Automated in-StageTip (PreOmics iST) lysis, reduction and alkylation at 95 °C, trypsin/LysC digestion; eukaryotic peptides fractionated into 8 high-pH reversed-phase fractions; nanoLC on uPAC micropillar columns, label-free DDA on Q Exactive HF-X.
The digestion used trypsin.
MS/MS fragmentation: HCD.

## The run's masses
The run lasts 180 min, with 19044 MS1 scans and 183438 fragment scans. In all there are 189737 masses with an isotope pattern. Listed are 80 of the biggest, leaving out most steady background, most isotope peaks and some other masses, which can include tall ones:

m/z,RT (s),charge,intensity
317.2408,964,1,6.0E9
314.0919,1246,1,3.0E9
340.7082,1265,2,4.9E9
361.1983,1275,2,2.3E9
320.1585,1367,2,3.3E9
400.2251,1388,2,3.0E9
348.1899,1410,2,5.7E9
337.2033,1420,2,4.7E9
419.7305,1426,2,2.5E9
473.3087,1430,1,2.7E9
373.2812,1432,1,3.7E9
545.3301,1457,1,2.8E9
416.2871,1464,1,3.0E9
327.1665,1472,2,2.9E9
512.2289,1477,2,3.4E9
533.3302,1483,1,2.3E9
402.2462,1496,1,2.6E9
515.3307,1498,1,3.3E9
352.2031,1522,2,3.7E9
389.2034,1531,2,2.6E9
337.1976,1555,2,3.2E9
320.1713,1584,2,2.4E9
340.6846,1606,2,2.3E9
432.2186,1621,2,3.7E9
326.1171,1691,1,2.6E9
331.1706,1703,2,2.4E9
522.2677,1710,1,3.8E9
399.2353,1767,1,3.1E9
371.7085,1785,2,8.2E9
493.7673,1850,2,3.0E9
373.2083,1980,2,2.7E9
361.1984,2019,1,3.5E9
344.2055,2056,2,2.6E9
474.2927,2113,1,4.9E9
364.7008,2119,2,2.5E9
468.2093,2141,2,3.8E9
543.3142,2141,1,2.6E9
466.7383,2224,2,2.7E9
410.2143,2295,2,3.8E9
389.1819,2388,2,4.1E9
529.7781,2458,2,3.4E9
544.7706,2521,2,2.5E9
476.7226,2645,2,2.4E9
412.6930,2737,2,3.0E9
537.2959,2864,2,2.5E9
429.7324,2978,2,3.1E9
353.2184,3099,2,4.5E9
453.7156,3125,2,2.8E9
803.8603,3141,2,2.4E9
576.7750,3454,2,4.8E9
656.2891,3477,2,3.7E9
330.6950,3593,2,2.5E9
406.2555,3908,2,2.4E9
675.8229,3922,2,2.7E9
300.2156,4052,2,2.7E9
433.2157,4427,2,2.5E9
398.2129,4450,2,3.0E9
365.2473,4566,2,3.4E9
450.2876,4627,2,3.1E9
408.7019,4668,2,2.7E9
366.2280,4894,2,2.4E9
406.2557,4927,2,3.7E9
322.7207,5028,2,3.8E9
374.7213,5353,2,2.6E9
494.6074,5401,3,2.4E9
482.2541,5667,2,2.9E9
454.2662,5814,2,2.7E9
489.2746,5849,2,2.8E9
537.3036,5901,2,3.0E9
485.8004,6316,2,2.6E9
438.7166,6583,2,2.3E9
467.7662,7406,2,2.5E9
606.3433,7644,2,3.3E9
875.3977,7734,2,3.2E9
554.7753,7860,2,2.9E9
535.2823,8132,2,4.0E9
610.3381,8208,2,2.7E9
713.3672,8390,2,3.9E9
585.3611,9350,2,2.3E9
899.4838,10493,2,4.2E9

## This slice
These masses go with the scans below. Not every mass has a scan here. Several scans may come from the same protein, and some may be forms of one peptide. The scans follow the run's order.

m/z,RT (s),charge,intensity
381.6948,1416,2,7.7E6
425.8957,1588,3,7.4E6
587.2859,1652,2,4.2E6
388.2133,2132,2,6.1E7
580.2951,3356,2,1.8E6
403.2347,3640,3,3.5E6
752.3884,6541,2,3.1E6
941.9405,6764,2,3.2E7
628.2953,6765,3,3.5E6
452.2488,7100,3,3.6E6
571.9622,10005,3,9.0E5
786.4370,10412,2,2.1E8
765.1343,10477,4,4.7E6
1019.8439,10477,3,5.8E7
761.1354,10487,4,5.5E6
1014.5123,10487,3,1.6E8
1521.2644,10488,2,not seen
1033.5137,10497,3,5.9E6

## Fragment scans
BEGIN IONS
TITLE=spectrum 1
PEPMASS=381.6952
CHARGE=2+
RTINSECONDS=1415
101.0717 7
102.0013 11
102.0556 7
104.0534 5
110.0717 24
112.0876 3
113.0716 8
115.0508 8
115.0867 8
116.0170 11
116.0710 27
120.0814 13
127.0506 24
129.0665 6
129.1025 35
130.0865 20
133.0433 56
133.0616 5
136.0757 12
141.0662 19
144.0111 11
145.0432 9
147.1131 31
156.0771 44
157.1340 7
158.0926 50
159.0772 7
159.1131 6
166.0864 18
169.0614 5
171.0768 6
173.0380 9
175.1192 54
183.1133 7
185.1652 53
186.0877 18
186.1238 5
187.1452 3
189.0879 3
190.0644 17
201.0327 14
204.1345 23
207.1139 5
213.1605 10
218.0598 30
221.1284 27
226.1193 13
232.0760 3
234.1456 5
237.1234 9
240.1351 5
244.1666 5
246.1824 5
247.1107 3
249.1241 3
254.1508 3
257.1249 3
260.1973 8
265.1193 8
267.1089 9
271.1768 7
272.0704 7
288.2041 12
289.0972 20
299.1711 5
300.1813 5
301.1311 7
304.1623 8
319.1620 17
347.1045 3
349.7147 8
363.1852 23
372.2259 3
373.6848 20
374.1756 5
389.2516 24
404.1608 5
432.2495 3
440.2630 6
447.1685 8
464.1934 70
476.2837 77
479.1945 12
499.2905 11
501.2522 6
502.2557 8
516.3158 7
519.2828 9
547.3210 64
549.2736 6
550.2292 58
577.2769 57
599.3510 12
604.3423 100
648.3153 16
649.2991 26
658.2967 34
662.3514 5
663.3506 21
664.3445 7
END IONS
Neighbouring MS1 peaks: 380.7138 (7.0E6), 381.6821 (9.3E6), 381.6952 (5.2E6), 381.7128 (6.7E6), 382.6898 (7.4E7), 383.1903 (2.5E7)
Peak identities: 147.1131 -> y1, 204.1345 -> y2, 319.1620 -> y3, 479.1945 -> y4, 550.2292 -> y5, 649.2991 -> y6, 213.1605 -> b2, 129.1025 -> y1-H2O, 130.0865 -> y1-NH3, 186.1238 -> y2-H2O, 267.1089 -> y5-NH3++, 185.1652 -> a2, 133.0433 -> imm. C(cam)
Ranking: {"IVAC(cam)DGK": "confident, 99%"}
Source protein: Transcription initiation factor IIA subunit 2 (TfIIA-S, P52656, Drosophila melanogaster) (or a close relative)

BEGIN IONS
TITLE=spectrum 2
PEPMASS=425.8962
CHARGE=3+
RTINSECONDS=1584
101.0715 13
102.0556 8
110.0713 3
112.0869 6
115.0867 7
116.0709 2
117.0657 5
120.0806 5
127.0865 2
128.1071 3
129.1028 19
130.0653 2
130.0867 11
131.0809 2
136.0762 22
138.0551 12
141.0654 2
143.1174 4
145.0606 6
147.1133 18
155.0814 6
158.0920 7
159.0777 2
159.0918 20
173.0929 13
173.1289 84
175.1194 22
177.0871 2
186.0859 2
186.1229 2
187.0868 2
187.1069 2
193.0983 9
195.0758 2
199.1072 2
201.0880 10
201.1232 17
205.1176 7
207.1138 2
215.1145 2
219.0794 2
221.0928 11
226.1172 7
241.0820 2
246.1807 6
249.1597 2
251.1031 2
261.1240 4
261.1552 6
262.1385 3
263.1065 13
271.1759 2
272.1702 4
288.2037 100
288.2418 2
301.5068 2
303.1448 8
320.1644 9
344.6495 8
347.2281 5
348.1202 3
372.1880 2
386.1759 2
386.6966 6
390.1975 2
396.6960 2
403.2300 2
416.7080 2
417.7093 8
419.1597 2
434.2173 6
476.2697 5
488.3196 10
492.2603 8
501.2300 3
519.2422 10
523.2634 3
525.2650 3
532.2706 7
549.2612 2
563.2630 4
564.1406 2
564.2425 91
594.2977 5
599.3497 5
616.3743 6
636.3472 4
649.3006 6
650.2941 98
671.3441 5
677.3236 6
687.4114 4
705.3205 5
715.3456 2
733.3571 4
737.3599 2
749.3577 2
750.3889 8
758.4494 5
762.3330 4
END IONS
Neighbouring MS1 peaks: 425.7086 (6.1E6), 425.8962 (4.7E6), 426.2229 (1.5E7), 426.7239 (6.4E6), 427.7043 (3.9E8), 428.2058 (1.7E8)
Peak identities: 147.1133 -> y1, 246.1807 -> y2, 488.3196 -> y4, 616.3743 -> y5, 687.4114 -> y6, 758.4494 -> y7, 219.0794 -> b2, 348.1202 -> b3, 419.1597 -> b4, 129.1028 -> y1-H2O, 130.0867 -> y1-NH3, 599.3497 -> y5-NH3, 594.2977 -> y11-NH3++, 155.0814 -> b2-CH4SO, 525.2650 -> b6-CH4SO, 101.0715 -> imm. Q, 102.0556 -> imm. E
Ranking: {"AM(ox)EAVAAQGK(cam)VK": "possible, 40%", "something else": "possible, 60%"}
Source protein: Phosphoglycerate mutase 1 (PGAM1, Q5ZLN1), if the peptide is right

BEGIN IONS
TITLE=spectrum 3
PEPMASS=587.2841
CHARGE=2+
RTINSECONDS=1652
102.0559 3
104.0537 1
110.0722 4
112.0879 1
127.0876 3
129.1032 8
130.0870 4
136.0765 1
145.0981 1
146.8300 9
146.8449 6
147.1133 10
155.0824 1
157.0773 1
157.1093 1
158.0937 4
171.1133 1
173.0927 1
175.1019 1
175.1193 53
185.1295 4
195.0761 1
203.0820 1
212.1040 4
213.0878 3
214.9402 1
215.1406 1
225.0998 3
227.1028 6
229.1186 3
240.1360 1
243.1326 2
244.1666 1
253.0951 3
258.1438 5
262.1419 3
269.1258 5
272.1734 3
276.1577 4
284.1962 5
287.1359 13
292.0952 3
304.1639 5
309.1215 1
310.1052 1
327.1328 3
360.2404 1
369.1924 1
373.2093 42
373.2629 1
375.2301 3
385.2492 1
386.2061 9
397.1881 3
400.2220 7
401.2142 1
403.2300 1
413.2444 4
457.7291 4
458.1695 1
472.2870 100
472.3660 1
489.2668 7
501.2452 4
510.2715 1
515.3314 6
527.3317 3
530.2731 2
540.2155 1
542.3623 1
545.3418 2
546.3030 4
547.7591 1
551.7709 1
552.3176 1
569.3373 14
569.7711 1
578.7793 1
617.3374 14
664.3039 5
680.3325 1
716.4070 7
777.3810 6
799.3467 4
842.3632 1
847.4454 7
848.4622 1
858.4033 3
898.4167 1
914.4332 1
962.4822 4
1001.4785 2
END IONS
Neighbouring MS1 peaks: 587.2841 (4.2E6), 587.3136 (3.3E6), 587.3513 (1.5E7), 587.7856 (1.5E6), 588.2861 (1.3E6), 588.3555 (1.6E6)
Peak identities: 147.1133 -> y1, 276.1577 -> y2, 375.2301 -> y3, 664.3039 -> y5, 777.3810 -> y6, 914.4332 -> y7, 457.7291 -> y7++, 1001.4785 -> y8, 501.2452 -> y8++, 551.7709 -> y9++, 173.0927 -> b2, 397.1881 -> b4, 510.2715 -> b5, 799.3467 -> b7, 898.4167 -> b8, 129.1032 -> y1-H2O, 130.0870 -> y1-NH3, 258.1438 -> y2-H2O, 155.0824 -> b2-H2O, 145.0981 -> a2, 369.1924 -> a4, 578.7793 -> parent-NH3++, 102.0559 -> imm. E, 110.0722 -> imm. H
Ranking: {"ATSHIC(cam)EVEK": "probable, 90%"}
Source protein: CAP-Gly domain containing linker protein 2 (CLIP2, A0A8V1ALZ1)

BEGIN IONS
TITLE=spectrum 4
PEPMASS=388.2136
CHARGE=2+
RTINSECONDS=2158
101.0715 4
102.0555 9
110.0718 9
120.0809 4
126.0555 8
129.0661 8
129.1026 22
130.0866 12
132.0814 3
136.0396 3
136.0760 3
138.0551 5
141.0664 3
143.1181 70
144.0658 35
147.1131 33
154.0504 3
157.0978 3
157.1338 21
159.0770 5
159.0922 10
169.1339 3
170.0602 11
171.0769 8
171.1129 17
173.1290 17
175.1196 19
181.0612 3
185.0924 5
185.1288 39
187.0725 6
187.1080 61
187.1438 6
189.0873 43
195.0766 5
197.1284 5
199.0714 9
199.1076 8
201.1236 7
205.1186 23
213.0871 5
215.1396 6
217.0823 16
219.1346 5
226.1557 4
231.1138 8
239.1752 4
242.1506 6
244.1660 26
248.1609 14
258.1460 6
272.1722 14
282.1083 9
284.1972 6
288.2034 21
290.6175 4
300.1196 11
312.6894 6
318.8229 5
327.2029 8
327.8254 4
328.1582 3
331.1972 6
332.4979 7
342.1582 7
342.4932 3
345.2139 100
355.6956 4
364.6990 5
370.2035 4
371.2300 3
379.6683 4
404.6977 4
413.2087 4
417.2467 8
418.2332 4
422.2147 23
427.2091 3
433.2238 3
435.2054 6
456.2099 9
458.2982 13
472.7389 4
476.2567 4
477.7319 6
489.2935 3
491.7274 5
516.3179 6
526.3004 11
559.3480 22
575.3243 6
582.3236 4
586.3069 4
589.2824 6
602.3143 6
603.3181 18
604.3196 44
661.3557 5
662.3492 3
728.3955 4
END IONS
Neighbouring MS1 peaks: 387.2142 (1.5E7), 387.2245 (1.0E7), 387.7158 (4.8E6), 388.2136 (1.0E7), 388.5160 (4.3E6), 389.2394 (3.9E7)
Peak identities: 147.1131 -> y1, 244.1660 -> y2, 345.2139 -> y3, 458.2982 -> y4, 559.3480 -> y5, 217.0823 -> b2, 129.1026 -> y1-H2O, 130.0866 -> y1-NH3, 226.1557 -> y2-H2O, 327.2029 -> y3-H2O, 199.0714 -> b2-H2O, 300.1196 -> b3-H2O, 189.0873 -> a2
Ranking: {"TDTLTPK": "possible, 40%", "TDTITPK": "possible, 40%", "something else": "unlikely, 20%"}
Source protein: AT-rich interactive domain-containing protein arid-1 (arid-1, A0A0K3AXH1, Caenorhabditis elegans) (or a close relative)

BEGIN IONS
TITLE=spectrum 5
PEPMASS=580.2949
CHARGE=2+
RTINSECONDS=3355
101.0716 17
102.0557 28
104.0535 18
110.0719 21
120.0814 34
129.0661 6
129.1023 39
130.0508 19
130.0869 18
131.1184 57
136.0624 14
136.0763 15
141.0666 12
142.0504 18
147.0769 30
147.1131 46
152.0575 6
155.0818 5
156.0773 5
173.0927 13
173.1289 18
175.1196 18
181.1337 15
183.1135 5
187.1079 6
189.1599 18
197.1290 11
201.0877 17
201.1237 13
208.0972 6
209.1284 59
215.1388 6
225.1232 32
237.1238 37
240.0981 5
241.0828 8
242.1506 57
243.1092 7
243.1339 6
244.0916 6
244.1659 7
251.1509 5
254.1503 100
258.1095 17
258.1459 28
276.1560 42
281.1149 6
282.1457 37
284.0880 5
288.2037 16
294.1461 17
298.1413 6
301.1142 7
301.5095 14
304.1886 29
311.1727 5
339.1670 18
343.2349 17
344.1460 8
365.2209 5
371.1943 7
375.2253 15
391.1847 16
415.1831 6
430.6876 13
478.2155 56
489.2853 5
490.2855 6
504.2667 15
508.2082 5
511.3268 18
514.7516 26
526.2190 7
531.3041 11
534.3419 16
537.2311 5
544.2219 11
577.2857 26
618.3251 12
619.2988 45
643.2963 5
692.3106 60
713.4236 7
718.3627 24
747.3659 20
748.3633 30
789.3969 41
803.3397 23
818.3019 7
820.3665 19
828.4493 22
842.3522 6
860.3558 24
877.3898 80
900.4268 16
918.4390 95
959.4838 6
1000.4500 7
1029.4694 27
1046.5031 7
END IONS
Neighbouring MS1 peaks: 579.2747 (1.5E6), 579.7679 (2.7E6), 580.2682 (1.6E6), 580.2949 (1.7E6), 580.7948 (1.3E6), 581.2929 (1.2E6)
Peak identities: 147.1131 -> y1, 276.1560 -> y2, 375.2253 -> y3, 504.2667 -> y4, 619.2988 -> y5, 718.3627 -> y6, 789.3969 -> y7, 918.4390 -> y8, 1046.5031 -> y9, 242.1506 -> b2, 371.1943 -> b3, 129.1023 -> y1-H2O, 130.0869 -> y1-NH3, 258.1459 -> y2-H2O, 900.4268 -> y8-H2O, 1029.4694 -> y9-NH3, 514.7516 -> y9-H2O++, 225.1232 -> b2-NH3, 344.1460 -> int. VDE, 415.1831 -> int. EAVD, 101.0716 -> imm. Q, 102.0557 -> imm. E
Ranking: {"LQEAVDEVEK": "confident, 99%"}
Source protein: CAP-Gly domain containing linker protein 2 (CLIP2, A0A8V1ALZ1)

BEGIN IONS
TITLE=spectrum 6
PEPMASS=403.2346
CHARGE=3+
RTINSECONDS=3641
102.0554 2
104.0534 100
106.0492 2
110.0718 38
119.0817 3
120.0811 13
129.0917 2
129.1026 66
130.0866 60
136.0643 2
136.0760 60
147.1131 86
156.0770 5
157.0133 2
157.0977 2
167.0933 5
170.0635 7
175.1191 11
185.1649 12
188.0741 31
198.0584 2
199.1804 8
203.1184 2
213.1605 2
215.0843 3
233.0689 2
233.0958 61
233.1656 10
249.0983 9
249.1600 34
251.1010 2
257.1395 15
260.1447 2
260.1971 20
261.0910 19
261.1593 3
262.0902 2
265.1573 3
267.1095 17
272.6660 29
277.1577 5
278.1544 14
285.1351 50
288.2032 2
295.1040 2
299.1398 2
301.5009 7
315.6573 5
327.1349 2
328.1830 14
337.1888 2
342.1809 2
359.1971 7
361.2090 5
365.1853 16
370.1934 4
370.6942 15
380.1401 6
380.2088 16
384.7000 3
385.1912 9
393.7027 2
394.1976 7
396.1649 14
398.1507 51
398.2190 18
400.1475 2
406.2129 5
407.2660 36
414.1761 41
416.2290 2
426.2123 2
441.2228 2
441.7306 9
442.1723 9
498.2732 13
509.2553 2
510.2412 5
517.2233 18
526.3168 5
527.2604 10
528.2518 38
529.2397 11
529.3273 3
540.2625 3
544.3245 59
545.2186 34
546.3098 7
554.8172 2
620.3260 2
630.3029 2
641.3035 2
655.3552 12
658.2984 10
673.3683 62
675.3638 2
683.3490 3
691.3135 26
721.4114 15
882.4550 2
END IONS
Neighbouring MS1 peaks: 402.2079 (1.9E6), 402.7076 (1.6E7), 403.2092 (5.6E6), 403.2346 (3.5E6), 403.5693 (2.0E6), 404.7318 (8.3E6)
Peak identities: 175.1191 -> y1, 288.2032 -> y2, 370.6942 -> y6++, 406.2129 -> y7++, 882.4550 -> y8, 441.7306 -> y8++, 498.2732 -> y9++, 554.8172 -> y10++, 213.1605 -> b2, 185.1649 -> a2, 110.0718 -> imm. H
Ranking: {"VLIAAH(cam)GNSLR": "unlikely, 25%", "VIIAAH(cam)GNSLR": "unlikely, 10%", "something else": "likely, 65%"}
Source protein: Phosphoglycerate mutase 1 (PGAM1, Q5ZLN1) (or a close relative), if the peptide is right

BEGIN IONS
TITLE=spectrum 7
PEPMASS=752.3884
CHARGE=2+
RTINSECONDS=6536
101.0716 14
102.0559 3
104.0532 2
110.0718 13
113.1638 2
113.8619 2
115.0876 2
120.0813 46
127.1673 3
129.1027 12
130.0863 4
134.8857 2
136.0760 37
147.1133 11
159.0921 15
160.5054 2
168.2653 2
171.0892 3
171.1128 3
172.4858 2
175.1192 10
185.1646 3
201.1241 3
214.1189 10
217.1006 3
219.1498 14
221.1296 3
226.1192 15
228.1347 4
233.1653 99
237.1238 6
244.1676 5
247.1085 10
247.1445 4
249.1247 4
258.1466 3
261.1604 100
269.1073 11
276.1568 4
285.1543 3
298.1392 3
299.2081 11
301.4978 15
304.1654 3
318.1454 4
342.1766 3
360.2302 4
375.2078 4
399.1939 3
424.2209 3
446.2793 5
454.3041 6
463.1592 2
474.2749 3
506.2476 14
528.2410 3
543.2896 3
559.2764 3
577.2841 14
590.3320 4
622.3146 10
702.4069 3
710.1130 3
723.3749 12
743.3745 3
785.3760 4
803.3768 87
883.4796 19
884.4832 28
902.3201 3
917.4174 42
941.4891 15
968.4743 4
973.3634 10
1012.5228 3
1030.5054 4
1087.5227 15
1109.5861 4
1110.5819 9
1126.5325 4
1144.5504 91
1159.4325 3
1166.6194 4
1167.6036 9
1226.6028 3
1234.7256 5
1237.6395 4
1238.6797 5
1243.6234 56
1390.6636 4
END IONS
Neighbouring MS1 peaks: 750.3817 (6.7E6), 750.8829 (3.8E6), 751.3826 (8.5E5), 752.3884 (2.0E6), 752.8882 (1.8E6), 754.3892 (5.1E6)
Peak identities: 147.1133 -> y1, 276.1568 -> y2, 506.2476 -> y4, 577.2841 -> y5, 803.3768 -> y7, 917.4174 -> y8, 1030.5054 -> y9, 1087.5227 -> y10, 1144.5504 -> y11, 1243.6234 -> y12, 622.3146 -> y12++, 261.1604 -> b2, 360.2302 -> b3, 474.2749 -> b5, 129.1027 -> y1-H2O, 130.0863 -> y1-NH3, 258.1466 -> y2-H2O, 559.2764 -> y5-H2O, 785.3760 -> y7-H2O, 1126.5325 -> y11-H2O, 1226.6028 -> y12-NH3, 233.1653 -> a2, 446.2793 -> a5, 743.3745 -> parent-H2O++, 171.1128 -> int. GL, 214.1189 -> int. VGG, 219.1498 -> int. FV-CO, 228.1347 -> int. LN, 247.1445 -> int. FV, 285.1543 -> int. GLN, 298.1392 -> int. PEA, 304.1654 -> int. FVG, 342.1766 -> int. GGLN, 102.0559 -> imm. E, 120.0813 -> imm. F
Ranking: {"IFVGGLNPEATEEK": "confident, 99%"}
Source protein: Heterogeneous nuclear ribonucleoprotein A/B (HNRNPAB, A0A8V0YRG0)

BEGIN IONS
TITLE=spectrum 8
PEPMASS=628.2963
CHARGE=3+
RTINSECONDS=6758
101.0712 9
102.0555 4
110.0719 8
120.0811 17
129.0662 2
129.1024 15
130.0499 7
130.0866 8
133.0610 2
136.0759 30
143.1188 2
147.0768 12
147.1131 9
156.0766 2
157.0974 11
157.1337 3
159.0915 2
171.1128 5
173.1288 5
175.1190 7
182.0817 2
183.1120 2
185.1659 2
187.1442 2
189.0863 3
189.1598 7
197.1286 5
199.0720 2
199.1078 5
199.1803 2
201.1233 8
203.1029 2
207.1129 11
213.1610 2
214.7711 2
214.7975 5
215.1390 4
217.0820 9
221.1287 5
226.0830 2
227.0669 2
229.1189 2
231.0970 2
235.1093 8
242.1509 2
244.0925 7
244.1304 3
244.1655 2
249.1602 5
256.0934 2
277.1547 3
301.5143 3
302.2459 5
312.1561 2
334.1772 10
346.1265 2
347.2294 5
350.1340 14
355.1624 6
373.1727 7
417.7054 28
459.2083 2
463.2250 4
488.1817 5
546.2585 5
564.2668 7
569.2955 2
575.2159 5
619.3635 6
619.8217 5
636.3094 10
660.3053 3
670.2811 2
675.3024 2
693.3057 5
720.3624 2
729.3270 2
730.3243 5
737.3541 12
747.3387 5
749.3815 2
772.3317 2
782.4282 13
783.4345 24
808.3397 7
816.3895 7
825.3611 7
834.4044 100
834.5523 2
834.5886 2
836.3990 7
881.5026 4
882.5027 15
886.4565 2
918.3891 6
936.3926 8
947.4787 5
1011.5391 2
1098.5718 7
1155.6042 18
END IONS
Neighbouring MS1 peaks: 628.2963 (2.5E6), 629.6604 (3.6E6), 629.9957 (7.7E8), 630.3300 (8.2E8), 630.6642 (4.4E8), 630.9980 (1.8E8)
Peak identities: 147.1131 -> y1, 347.2294 -> y3, 636.3094 -> y5, 737.3541 -> y6, 834.4044 -> y7, 417.7054 -> y7++, 947.4787 -> y8, 660.3053 -> y11++, 235.1093 -> b2, 350.1340 -> b3, 463.2250 -> b4, 564.2668 -> b5, 693.3057 -> b6, 808.3397 -> b7, 936.3926 -> b8, 129.1024 -> y1-H2O, 130.0866 -> y1-NH3, 816.3895 -> y7-H2O, 546.2585 -> b5-H2O, 675.3024 -> b6-H2O, 918.3891 -> b8-H2O, 207.1129 -> a2, 171.1128 -> int. PT-CO, 173.1288 -> int. SL-CO, 183.1120 -> int. SL-H2O, 187.1442 -> int. LT-CO, 189.0863 -> int. ES-CO, 197.1286 -> int. LT-H2O, 199.0720 -> int. ES-H2O, 199.1078 -> int. PT, 201.1233 -> int. SL, 203.1029 -> int. TE-CO, 215.1390 -> int. LT, 217.0820 -> int. ES, 229.1189 -> int. DL, 231.0970 -> int. TE, 242.1509 -> int. QL, 244.0925 -> int. DQ, 346.1265 -> int. TED, 459.2083 -> int. DLTE, 488.1817 -> int. PTC(cam)E, 575.2159 -> int. PTC(cam)ES, 101.0712 -> imm. Q, 102.0555 -> imm. E, 136.0759 -> imm. Y
Ranking: {"YADLTEDQLPTC(cam)ESLK": "confident, 99%"}
Source protein: Phosphoglycerate mutase 1 (PGAM1, Q5ZLN1)

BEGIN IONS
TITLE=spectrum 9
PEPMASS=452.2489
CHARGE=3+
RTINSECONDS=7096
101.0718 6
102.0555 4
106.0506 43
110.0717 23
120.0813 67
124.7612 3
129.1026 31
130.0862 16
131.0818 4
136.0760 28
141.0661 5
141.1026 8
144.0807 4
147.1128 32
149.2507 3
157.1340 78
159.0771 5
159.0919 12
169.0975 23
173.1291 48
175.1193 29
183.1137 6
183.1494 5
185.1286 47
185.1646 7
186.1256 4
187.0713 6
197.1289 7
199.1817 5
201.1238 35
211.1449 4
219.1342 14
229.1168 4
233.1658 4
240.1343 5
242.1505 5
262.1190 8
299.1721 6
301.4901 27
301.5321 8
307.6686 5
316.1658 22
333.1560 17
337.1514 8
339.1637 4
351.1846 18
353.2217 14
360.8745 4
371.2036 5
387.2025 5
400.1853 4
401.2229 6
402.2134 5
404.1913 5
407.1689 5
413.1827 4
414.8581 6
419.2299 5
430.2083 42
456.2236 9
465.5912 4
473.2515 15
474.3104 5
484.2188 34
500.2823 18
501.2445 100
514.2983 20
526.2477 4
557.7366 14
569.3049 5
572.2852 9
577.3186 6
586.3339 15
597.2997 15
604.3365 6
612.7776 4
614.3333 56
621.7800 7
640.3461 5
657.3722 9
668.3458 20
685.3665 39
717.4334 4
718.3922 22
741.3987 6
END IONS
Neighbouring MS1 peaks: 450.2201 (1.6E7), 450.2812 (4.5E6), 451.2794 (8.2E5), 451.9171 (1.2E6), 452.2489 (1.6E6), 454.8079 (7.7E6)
Peak identities: -
Ranking: not identified

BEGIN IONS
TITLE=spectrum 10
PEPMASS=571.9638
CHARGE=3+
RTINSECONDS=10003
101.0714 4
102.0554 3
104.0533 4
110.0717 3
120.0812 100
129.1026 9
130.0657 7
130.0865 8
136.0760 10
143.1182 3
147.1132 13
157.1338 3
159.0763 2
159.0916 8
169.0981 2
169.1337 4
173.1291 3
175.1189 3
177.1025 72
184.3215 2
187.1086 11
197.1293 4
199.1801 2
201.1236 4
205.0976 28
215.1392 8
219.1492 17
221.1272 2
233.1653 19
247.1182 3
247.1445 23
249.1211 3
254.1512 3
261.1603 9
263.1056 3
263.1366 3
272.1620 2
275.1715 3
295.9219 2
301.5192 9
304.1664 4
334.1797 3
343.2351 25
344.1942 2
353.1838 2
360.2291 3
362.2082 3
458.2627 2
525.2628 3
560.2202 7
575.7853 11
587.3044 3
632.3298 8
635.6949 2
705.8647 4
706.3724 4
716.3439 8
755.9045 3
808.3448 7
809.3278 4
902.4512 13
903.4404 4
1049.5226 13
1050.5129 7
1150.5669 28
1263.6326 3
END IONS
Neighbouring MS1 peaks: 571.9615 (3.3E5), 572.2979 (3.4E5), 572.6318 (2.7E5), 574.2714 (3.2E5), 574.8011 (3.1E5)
Peak identities: 147.1132 -> y1, 343.2351 -> y3, 458.2627 -> y4, 587.3044 -> y5, 716.3439 -> y6, 902.4512 -> y7, 1049.5226 -> y8, 525.2628 -> y8++, 1150.5669 -> y9, 575.7853 -> y9++, 632.3298 -> y10++, 705.8647 -> y11++, 205.0976 -> b2, 304.1664 -> b3, 129.1026 -> y1-H2O, 130.0865 -> y1-NH3, 177.1025 -> a2, 169.1337 -> int. PV-CO, 197.1293 -> int. PV, 215.1392 -> int. IT, 219.1492 -> int. FV-CO, 233.1653 -> int. FI-CO, 247.1445 -> int. FV, 261.1603 -> int. FI, 334.1797 -> int. FK(cm), 360.2291 -> int. VFI, 362.2082 -> int. FIT, 560.2202 -> int. K(cm)EED, 102.0554 -> imm. E, 120.0812 -> imm. F, 706.3724 -> y11++ isotope
Ranking: {"GFVFITFK(cm)EEDPVK": "likely, 75%", "something else": "unlikely, 25%"}
Source protein: Heterogeneous nuclear ribonucleoprotein A/B (HNRNPAB, A0A8V0YRG0), if the peptide is right

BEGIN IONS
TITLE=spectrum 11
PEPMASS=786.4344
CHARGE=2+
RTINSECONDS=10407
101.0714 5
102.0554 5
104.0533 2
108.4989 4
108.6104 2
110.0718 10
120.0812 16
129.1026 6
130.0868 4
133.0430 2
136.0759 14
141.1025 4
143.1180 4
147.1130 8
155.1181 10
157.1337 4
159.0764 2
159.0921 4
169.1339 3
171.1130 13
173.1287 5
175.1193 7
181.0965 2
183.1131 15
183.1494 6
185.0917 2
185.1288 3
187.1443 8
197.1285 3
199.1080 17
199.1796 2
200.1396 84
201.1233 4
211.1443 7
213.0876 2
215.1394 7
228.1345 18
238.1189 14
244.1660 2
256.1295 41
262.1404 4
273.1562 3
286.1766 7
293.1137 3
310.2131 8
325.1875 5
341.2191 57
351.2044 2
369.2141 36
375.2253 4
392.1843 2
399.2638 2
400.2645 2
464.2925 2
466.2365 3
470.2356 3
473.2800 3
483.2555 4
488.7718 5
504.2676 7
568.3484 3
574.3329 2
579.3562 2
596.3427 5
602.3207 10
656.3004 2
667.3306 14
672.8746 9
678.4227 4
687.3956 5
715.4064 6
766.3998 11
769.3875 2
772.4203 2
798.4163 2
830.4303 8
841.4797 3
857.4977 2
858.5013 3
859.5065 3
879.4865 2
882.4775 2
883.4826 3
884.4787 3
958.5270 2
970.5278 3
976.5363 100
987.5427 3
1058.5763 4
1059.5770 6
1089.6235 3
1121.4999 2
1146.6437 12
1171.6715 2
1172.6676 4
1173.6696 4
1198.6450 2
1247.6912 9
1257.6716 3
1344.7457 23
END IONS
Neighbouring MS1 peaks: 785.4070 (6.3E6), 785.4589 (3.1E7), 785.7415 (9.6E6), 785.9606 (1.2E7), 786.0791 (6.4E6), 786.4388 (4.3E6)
Peak identities: 147.1130 -> y1, 262.1404 -> y2, 375.2253 -> y3, 504.2676 -> y4, 667.3306 -> y5, 766.3998 -> y6, 879.4865 -> y7, 976.5363 -> y8, 488.7718 -> y8++, 1089.6235 -> y9, 1146.6437 -> y10, 1247.6912 -> y11, 1344.7457 -> y12, 672.8746 -> y12++, 228.1345 -> b2, 325.1875 -> b3, 483.2555 -> b5, 596.3427 -> b6, 129.1026 -> y1-H2O, 130.0868 -> y1-NH3, 958.5270 -> y8-H2O, 200.1396 -> a2, 568.3484 -> a6, 143.1180 -> int. GI-CO, 159.0764 -> int. TG, 171.1130 -> int. GI, 181.0965 -> int. PT-H2O, 183.1494 -> int. LP-CO, 199.1080 -> int. PT, 211.1443 -> int. LP, 238.1189 -> int. PTG-H2O, 256.1295 -> int. PTG, 293.1137 -> int. YE, 310.2131 -> int. PIV, 369.2141 -> int. LPTG, 392.1843 -> int. VYE, 473.2800 -> int. PIVY, 602.3207 -> int. PIVYE, 715.4064 -> int. PIVYEL, 102.0554 -> imm. E, 136.0759 -> imm. Y
Ranking: {"NLPTGIPIVYELDK": "confident, 99%"}
Source protein: Phosphoglycerate mutase 1 (PGAM1, Q5ZLN1) (or a close relative)

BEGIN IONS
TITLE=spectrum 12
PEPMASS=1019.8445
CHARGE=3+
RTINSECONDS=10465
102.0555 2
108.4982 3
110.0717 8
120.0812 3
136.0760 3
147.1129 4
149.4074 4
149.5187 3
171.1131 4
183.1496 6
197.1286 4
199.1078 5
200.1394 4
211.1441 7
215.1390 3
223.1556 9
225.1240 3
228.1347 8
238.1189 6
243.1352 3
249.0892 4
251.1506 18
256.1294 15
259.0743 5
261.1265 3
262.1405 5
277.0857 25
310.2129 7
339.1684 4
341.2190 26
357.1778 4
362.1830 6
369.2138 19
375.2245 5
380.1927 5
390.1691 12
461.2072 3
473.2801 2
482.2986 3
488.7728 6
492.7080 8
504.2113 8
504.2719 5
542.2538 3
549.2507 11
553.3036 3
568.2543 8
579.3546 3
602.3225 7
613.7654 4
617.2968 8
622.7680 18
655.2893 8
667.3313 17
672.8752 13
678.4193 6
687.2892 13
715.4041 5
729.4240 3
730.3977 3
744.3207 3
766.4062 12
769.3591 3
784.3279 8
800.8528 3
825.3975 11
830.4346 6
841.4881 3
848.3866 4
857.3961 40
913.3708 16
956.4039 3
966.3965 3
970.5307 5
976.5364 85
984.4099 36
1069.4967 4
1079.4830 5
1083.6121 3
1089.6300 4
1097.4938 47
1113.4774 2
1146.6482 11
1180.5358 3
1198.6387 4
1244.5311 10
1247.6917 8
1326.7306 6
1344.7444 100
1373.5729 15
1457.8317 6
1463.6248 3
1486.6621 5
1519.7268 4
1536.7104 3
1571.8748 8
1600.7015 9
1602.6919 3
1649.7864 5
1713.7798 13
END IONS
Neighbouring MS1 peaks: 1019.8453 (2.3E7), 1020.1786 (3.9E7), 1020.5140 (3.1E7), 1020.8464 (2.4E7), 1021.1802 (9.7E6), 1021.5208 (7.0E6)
Against scan 11, the neutral mass is about 1485.66 Da heavier. The peaks in common include scan 11's y6, y8, y8++, y9, y10, y11, y12 and y12++. Shifted by that mass: that scan's b2 to 1713.7798 (b15 here).
Peak identities: 147.1129 -> y1, 262.1405 -> y2, 375.2245 -> y3, 504.2719 -> y4, 667.3313 -> y5, 766.4062 -> y6, 976.5364 -> y8, 488.7728 -> y8++, 1089.6300 -> y9, 1146.6482 -> y10, 1247.6917 -> y11, 1344.7444 -> y12, 672.8752 -> y12++, 1457.8317 -> y13, 729.4240 -> y13++, 1571.8748 -> y14, 251.1506 -> b2, 380.1927 -> b3, 568.2543 -> b5, 655.2893 -> b6, 784.3279 -> b7, 913.3708 -> b8, 984.4099 -> b9, 492.7080 -> b9++, 1097.4938 -> b10, 549.2507 -> b10++, 1244.5311 -> b11, 622.7680 -> b11++, 1373.5729 -> b12, 687.2892 -> b12++, 1486.6621 -> b13, 1600.7015 -> b14, 800.8528 -> b14++, 1713.7798 -> b15, 857.3961 -> b15++, 1326.7306 -> y12-H2O, 362.1830 -> b3-H2O, 966.3965 -> b9-H2O, 1079.4830 -> b10-H2O, 1180.5358 -> b11-CH4SO, 613.7654 -> b11-H2O++, 1536.7104 -> b14-CH4SO, 1649.7864 -> b15-CH4SO, 848.3866 -> b15-H2O++, 223.1556 -> a2, 1069.4967 -> a10, 171.1131 -> int. GI, 183.1496 -> int. LP-CO, 199.1078 -> int. PT, 200.1394 -> int. LN-CO, 211.1441 -> int. LP, 215.1390 -> int. LE-CO, 225.1240 -> int. LE-H2O, 228.1347 -> int. LN, 238.1189 -> int. PTG-H2O, 243.1352 -> int. LE, 249.0892 -> int. M(ox)E-CO, 256.1294 -> int. PTG, 259.0743 -> int. M(ox)E-H2O, 261.1265 -> int. IM(ox), 277.0857 -> int. M(ox)E, 310.2129 -> int. PIV, 339.1684 -> int. ELN-H2O, 341.2190 -> int. LNL, 357.1778 -> int. ELN, 369.2138 -> int. LPTG, 390.1691 -> int. IM(ox)E, 461.2072 -> int. EAIM(ox), 473.2801 -> int. PIVY, 504.2113 -> int. M(ox)ELN, 579.3546 -> int. PTGIPI, 602.3225 -> int. PIVYE, 715.4041 -> int. PIVYEL, 102.0555 -> imm. E, 110.0717 -> imm. H, 136.0760 -> imm. Y
Ranking: {"HLEGMSEEAIM(ox)ELNLPTGIPIVYELDK": "confident, 99%"}
Source protein: Phosphoglycerate mutase 1 (PGAM1, Q5ZLN1)

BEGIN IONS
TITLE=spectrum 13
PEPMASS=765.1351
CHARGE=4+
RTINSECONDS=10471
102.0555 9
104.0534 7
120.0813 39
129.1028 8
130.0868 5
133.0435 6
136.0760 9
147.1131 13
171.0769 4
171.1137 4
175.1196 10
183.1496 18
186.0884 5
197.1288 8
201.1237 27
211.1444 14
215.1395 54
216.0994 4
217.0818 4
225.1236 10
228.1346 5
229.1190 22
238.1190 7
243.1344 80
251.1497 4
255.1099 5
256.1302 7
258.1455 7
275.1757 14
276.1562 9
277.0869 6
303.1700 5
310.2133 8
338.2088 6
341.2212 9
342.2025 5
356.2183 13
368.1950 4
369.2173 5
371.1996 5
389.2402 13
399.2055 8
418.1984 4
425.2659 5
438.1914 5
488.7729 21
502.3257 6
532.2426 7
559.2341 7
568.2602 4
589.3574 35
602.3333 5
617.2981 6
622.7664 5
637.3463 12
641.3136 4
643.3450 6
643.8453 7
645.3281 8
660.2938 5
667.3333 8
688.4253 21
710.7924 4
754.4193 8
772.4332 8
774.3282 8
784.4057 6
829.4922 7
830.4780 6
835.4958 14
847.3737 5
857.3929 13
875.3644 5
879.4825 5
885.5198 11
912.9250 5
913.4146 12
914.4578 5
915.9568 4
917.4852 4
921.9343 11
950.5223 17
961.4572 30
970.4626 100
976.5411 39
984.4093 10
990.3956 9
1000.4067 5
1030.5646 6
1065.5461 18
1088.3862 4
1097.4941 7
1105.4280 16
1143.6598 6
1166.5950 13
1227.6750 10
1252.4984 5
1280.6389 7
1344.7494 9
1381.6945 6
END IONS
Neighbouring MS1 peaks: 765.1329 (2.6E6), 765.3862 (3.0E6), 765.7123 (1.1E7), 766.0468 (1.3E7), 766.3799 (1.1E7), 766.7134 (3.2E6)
The same neutral mass as scan 12, in a different charge state and at about the same time. Shared peaks include scan 12's b10, b11++, b15++, y1, y5, y8, y8++ and y12.
Peak identities: 147.1131 -> y1, 667.3333 -> y5, 879.4825 -> y7, 976.5411 -> y8, 488.7729 -> y8++, 1344.7494 -> y12, 251.1497 -> b2, 568.2602 -> b5, 984.4093 -> b9, 1097.4941 -> b10, 622.7664 -> b11++, 857.3929 -> b15++, 129.1028 -> y1-H2O, 130.0868 -> y1-NH3, 102.0555 -> imm. E, 104.0534 -> imm. M, 136.0760 -> imm. Y
Ranking: {"HLEGMSEEAIM(ox)ELNLPTGIPIVYELDK": "probable, 90%"}
Source protein: Phosphoglycerate mutase 1 (PGAM1, Q5ZLN1)
Another precursor seems to contribute: EIIPPGFC(cam)TNTDDFVSLLEK (3+, m/z 765.71): 243.1344 -> b2, 276.1562 -> y2, 356.2183 -> b3, 389.2402 -> y3, 502.3257 -> y4, 589.3574 -> y5, 688.4253 -> y6, 754.4193 -> b7, 835.4958 -> y7, 950.5223 -> y8, 1065.5461 -> y9, 1166.5950 -> y10, 1280.6389 -> y11, 1381.6945 -> y12

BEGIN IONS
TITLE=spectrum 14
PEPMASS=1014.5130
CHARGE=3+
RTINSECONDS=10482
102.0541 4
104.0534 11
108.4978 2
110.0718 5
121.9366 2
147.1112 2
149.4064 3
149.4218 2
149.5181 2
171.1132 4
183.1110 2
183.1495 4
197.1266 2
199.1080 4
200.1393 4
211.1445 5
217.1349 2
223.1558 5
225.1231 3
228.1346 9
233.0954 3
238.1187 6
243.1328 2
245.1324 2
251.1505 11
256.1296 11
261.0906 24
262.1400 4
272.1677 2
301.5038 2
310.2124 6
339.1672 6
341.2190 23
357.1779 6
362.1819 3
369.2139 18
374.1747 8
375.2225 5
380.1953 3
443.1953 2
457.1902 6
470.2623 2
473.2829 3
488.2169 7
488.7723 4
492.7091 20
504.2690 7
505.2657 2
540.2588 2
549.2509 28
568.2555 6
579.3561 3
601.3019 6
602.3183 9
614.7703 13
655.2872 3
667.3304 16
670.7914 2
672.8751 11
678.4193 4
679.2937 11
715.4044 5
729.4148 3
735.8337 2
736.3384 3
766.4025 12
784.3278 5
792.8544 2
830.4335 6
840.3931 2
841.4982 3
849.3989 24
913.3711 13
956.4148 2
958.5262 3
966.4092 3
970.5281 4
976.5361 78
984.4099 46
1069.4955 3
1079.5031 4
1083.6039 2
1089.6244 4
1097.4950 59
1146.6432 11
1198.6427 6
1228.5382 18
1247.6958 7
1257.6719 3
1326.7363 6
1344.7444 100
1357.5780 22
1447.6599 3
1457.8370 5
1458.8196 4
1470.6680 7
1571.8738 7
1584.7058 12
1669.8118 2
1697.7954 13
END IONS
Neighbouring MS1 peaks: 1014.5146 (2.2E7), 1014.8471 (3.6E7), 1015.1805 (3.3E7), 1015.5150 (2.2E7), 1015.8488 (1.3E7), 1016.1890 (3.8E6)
Against scan 13, the neutral mass is about 15.99 Da lighter. Recurring here: scan 13's b5, b9, b10, y1, y5, y8, y8++ and y12. Shifted by that mass, divided by the ion's charge: that scan's b11++ to 614.7703, b15++ to 849.3989.
Peak identities: 147.1112 -> y1, 262.1400 -> y2, 375.2225 -> y3, 504.2690 -> y4, 667.3304 -> y5, 766.4025 -> y6, 976.5361 -> y8, 488.7723 -> y8++, 1089.6244 -> y9, 1146.6432 -> y10, 1247.6958 -> y11, 1344.7444 -> y12, 672.8751 -> y12++, 1457.8370 -> y13, 729.4148 -> y13++, 1571.8738 -> y14, 251.1505 -> b2, 380.1953 -> b3, 568.2555 -> b5, 655.2872 -> b6, 784.3278 -> b7, 913.3711 -> b8, 457.1902 -> b8++, 984.4099 -> b9, 492.7091 -> b9++, 1097.4950 -> b10, 549.2509 -> b10++, 1228.5382 -> b11, 614.7703 -> b11++, 1357.5780 -> b12, 679.2937 -> b12++, 1470.6680 -> b13, 735.8337 -> b13++, 1584.7058 -> b14, 792.8544 -> b14++, 1697.7954 -> b15, 849.3989 -> b15++, 958.5262 -> y8-H2O, 1326.7363 -> y12-H2O, 362.1819 -> b3-H2O, 966.4092 -> b9-H2O, 840.3931 -> b15-H2O++, 223.1558 -> a2, 540.2588 -> a5, 956.4148 -> a9, 1069.4955 -> a10, 171.1132 -> int. GI, 183.1495 -> int. LP-CO, 199.1080 -> int. PT, 200.1393 -> int. LN-CO, 211.1445 -> int. LP, 225.1231 -> int. LE-H2O, 228.1346 -> int. LN, 233.0954 -> int. ME-CO, 238.1187 -> int. PTG-H2O, 243.1328 -> int. LE, 245.1324 -> int. IM, 256.1296 -> int. PTG, 261.0906 -> int. ME, 310.2124 -> int. PIV, 339.1672 -> int. ELN-H2O, 341.2190 -> int. LNL, 357.1779 -> int. ELN, 369.2139 -> int. LPTG, 374.1747 -> int. IME, 470.2623 -> int. ELNL, 488.2169 -> int. MELN, 505.2657 -> int. IVYE, 602.3183 -> int. PIVYE, 715.4044 -> int. PIVYEL, 102.0541 -> imm. E, 104.0534 -> imm. M, 110.0718 -> imm. H, 736.3384 -> b13++ isotope
Ranking: {"HLEGMSEEAIMELNLPTGIPIVYELDK": "confident, 99%"}
Source protein: Phosphoglycerate mutase 1 (PGAM1, Q5ZLN1)

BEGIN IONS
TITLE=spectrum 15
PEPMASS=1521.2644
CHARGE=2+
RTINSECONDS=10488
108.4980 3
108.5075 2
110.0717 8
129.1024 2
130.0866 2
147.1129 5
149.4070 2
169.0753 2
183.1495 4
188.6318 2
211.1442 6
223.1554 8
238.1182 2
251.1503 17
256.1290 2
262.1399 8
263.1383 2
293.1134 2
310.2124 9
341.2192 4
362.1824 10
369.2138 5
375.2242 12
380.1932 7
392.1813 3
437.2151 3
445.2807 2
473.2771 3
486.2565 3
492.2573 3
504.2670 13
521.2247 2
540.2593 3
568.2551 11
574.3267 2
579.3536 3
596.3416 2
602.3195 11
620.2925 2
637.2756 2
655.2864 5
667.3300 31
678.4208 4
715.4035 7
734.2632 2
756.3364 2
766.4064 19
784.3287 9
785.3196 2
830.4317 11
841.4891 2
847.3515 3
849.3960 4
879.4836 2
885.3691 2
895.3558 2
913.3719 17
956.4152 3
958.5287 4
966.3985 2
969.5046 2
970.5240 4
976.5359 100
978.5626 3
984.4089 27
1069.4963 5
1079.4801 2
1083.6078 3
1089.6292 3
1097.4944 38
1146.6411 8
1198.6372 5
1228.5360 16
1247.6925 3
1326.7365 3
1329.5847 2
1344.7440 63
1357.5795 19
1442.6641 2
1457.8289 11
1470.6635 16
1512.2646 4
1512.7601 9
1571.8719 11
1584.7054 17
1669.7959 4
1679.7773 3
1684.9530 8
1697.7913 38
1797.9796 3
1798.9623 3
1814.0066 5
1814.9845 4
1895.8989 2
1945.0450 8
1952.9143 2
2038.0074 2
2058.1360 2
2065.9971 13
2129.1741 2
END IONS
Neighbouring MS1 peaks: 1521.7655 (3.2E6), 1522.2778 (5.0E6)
Same neutral mass as scan 14, at another charge and at about the same time. Shared peaks include scan 14's y6, y8, y9, y10, y11, y12, y13 and y14.
Peak identities: 147.1129 -> y1, 262.1399 -> y2, 375.2242 -> y3, 504.2670 -> y4, 667.3300 -> y5, 766.4064 -> y6, 879.4836 -> y7, 976.5359 -> y8, 1089.6292 -> y9, 1146.6411 -> y10, 1247.6925 -> y11, 1344.7440 -> y12, 1457.8289 -> y13, 1571.8719 -> y14, 1684.9530 -> y15, 1814.0066 -> y16, 1945.0450 -> y17, 2058.1360 -> y18, 2129.1741 -> y19, 251.1503 -> b2, 380.1932 -> b3, 437.2151 -> b4, 568.2551 -> b5, 655.2864 -> b6, 784.3287 -> b7, 913.3719 -> b8, 984.4089 -> b9, 1097.4944 -> b10, 1228.5360 -> b11, 1357.5795 -> b12, 1470.6635 -> b13, 1584.7054 -> b14, 1697.7913 -> b15, 849.3960 -> b15++, 1895.8989 -> b17, 1952.9143 -> b18, 2065.9971 -> b19, 129.1024 -> y1-H2O, 130.0866 -> y1-NH3, 486.2565 -> y4-H2O, 958.5287 -> y8-H2O, 1326.7365 -> y12-H2O, 362.1824 -> b3-H2O, 637.2756 -> b6-H2O, 895.3558 -> b8-H2O, 966.3985 -> b9-H2O, 1079.4801 -> b10-H2O, 1679.7773 -> b15-H2O, 223.1554 -> a2, 540.2593 -> a5, 756.3364 -> a7, 956.4152 -> a9, 1069.4963 -> a10, 1329.5847 -> a12, 1442.6641 -> a13, 1669.7959 -> a15, 2038.0074 -> a19, 1512.2646 -> parent-H2O++, 1512.7601 -> parent-NH3++, 183.1495 -> int. LP-CO, 211.1442 -> int. LP, 238.1182 -> int. PTG-H2O, 256.1290 -> int. PTG, 263.1383 -> int. VY, 293.1134 -> int. YE, 310.2124 -> int. PIV, 341.2192 -> int. LNL, 369.2138 -> int. LPTG, 392.1813 -> int. VYE, 473.2771 -> int. PIVY, 521.2247 -> int. YELD, 579.3536 -> int. PTGIPI, 602.3195 -> int. PIVYE, 715.4035 -> int. PIVYEL, 110.0717 -> imm. H
Ranking: {"HLEGMSEEAIMELNLPTGIPIVYELDK": "confident, 99%"}
Source protein: Phosphoglycerate mutase 1 (PGAM1, Q5ZLN1)

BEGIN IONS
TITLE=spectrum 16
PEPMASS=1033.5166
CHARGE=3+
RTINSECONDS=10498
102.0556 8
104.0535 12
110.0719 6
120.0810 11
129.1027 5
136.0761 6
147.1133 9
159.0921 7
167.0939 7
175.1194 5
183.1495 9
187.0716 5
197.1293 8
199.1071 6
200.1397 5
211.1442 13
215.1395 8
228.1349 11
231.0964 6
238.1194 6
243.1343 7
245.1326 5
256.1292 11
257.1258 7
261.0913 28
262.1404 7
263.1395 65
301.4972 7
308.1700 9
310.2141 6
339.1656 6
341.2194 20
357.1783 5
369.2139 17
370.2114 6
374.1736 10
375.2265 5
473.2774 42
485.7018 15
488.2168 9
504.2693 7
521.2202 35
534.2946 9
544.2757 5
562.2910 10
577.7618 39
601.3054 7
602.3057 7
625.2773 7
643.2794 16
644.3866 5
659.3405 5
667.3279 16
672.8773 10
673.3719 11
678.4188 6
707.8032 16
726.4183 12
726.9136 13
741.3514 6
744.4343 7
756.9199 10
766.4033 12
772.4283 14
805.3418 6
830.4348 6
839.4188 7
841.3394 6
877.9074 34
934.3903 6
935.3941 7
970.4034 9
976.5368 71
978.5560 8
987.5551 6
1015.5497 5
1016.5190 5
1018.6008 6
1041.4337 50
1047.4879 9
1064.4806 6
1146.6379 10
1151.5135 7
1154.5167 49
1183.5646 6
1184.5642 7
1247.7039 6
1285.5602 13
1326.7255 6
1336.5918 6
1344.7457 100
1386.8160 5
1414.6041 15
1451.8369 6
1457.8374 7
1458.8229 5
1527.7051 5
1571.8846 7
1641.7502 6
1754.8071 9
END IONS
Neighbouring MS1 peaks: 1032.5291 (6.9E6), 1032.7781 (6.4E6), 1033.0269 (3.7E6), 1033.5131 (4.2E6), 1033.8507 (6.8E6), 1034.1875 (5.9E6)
Against scan 14, the neutral mass is about 57.01 Da heavier. Shared peaks include that scan's y6, y8, y10, y11, y12, y12++, y13 and y14. Shifted by that mass, divided by the ion's charge: scan 14's b2 to 308.1700, b5 to 625.2773, b7 to 841.3394, b8 to 970.4034, b8++ to 485.7018.
Peak identities: 147.1133 -> y1, 262.1404 -> y2, 375.2265 -> y3, 504.2693 -> y4, 667.3279 -> y5, 766.4033 -> y6, 976.5368 -> y8, 1146.6379 -> y10, 1247.7039 -> y11, 1344.7457 -> y12, 672.8773 -> y12++, 1457.8374 -> y13, 1571.8846 -> y14, 308.1700 -> b2, 625.2773 -> b5, 841.3394 -> b7, 970.4034 -> b8, 485.7018 -> b8++, 1041.4337 -> b9, 521.2202 -> b9++, 1154.5167 -> b10, 577.7618 -> b10++, 1285.5602 -> b11, 643.2794 -> b11++, 1414.6041 -> b12, 707.8032 -> b12++, 1527.7051 -> b13, 1641.7502 -> b14, 1754.8071 -> b15, 877.9074 -> b15++, 129.1027 -> y1-H2O, 1326.7255 -> y12-H2O, 167.0939 -> a1, 183.1495 -> int. LP-CO, 187.0716 -> int. EG, 199.1071 -> int. PT, 200.1397 -> int. LN-CO, 211.1442 -> int. LP, 215.1395 -> int. LE-CO, 228.1349 -> int. LN, 238.1194 -> int. PTG-H2O, 243.1343 -> int. LE, 245.1326 -> int. IM, 256.1292 -> int. PTG, 261.0913 -> int. ME, 263.1395 -> int. VY, 310.2141 -> int. PIV, 339.1656 -> int. ELN-H2O, 341.2194 -> int. LNL, 357.1783 -> int. ELN, 369.2139 -> int. LPTG, 374.1736 -> int. IME, 473.2774 -> int. PIVY, 488.2168 -> int. MELN, 102.0556 -> imm. E, 104.0535 -> imm. M, 110.0719 -> imm. H, 136.0761 -> imm. Y
Ranking: {"H(cam)LEGMSEEAIMELNLPTGIPIVYELDK": "likely, 70%", "something else": "unlikely, 30%"}
Source protein: Phosphoglycerate mutase 1 (PGAM1, Q5ZLN1), if the peptide is right

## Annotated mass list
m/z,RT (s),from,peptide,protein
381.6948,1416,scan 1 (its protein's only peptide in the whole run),IVAC(cam)DGK,TfIIA-S (or a close relative) (rests on one peptide)
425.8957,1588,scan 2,AM(ox)EAVAAQGK(cam)VK (only a guess),"PGAM1, if the peptide is right"
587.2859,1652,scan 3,ATSHIC(cam)EVEK,CLIP2
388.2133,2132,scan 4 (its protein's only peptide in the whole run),TDTLTPK (I or L uncertain),arid-1 (or a close relative) (rests on one peptide)
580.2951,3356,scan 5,LQEAVDEVEK,CLIP2
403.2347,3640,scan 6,VLIAAH(cam)GNSLR (only a guess),"PGAM1 (or a close relative), if the peptide is right"
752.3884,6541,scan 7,IFVGGLNPEATEEK,HNRNPAB
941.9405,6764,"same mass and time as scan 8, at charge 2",YADLTEDQLPTC(cam)ESLK,PGAM1
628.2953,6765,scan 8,YADLTEDQLPTC(cam)ESLK,PGAM1
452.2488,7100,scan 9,not assigned,-
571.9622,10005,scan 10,GFVFITFK(cm)EEDPVK (uncertain),"HNRNPAB, if the peptide is right"
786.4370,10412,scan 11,NLPTGIPIVYELDK,PGAM1 (or a close relative)
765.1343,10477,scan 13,HLEGMSEEAIM(ox)ELNLPTGIPIVYELDK,PGAM1
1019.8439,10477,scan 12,HLEGMSEEAIM(ox)ELNLPTGIPIVYELDK,PGAM1
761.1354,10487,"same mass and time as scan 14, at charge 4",HLEGMSEEAIMELNLPTGIPIVYELDK,PGAM1
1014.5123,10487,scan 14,HLEGMSEEAIMELNLPTGIPIVYELDK,PGAM1
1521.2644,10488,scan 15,HLEGMSEEAIMELNLPTGIPIVYELDK,PGAM1
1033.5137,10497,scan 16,H(cam)LEGMSEEAIMELNLPTGIPIVYELDK (uncertain),"PGAM1, if the peptide is right"

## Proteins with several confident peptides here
- Scans 3 and 5: 2 peptides of CAP-Gly domain containing linker protein 2 (CLIP2, A0A8V1ALZ1). These scans cover residues 376-385 and 683-692 of its 1040 residues.
- Scans 8, 11, 12, 13, 14 and 15: 3 peptides of Phosphoglycerate mutase 1 (PGAM1, Q5ZLN1). These scans cover residues 142-157 and 196-222 of its 254 residues. 1 of the peptides could also come from a close relative. Scans 2, 6 and 16 may belong here too.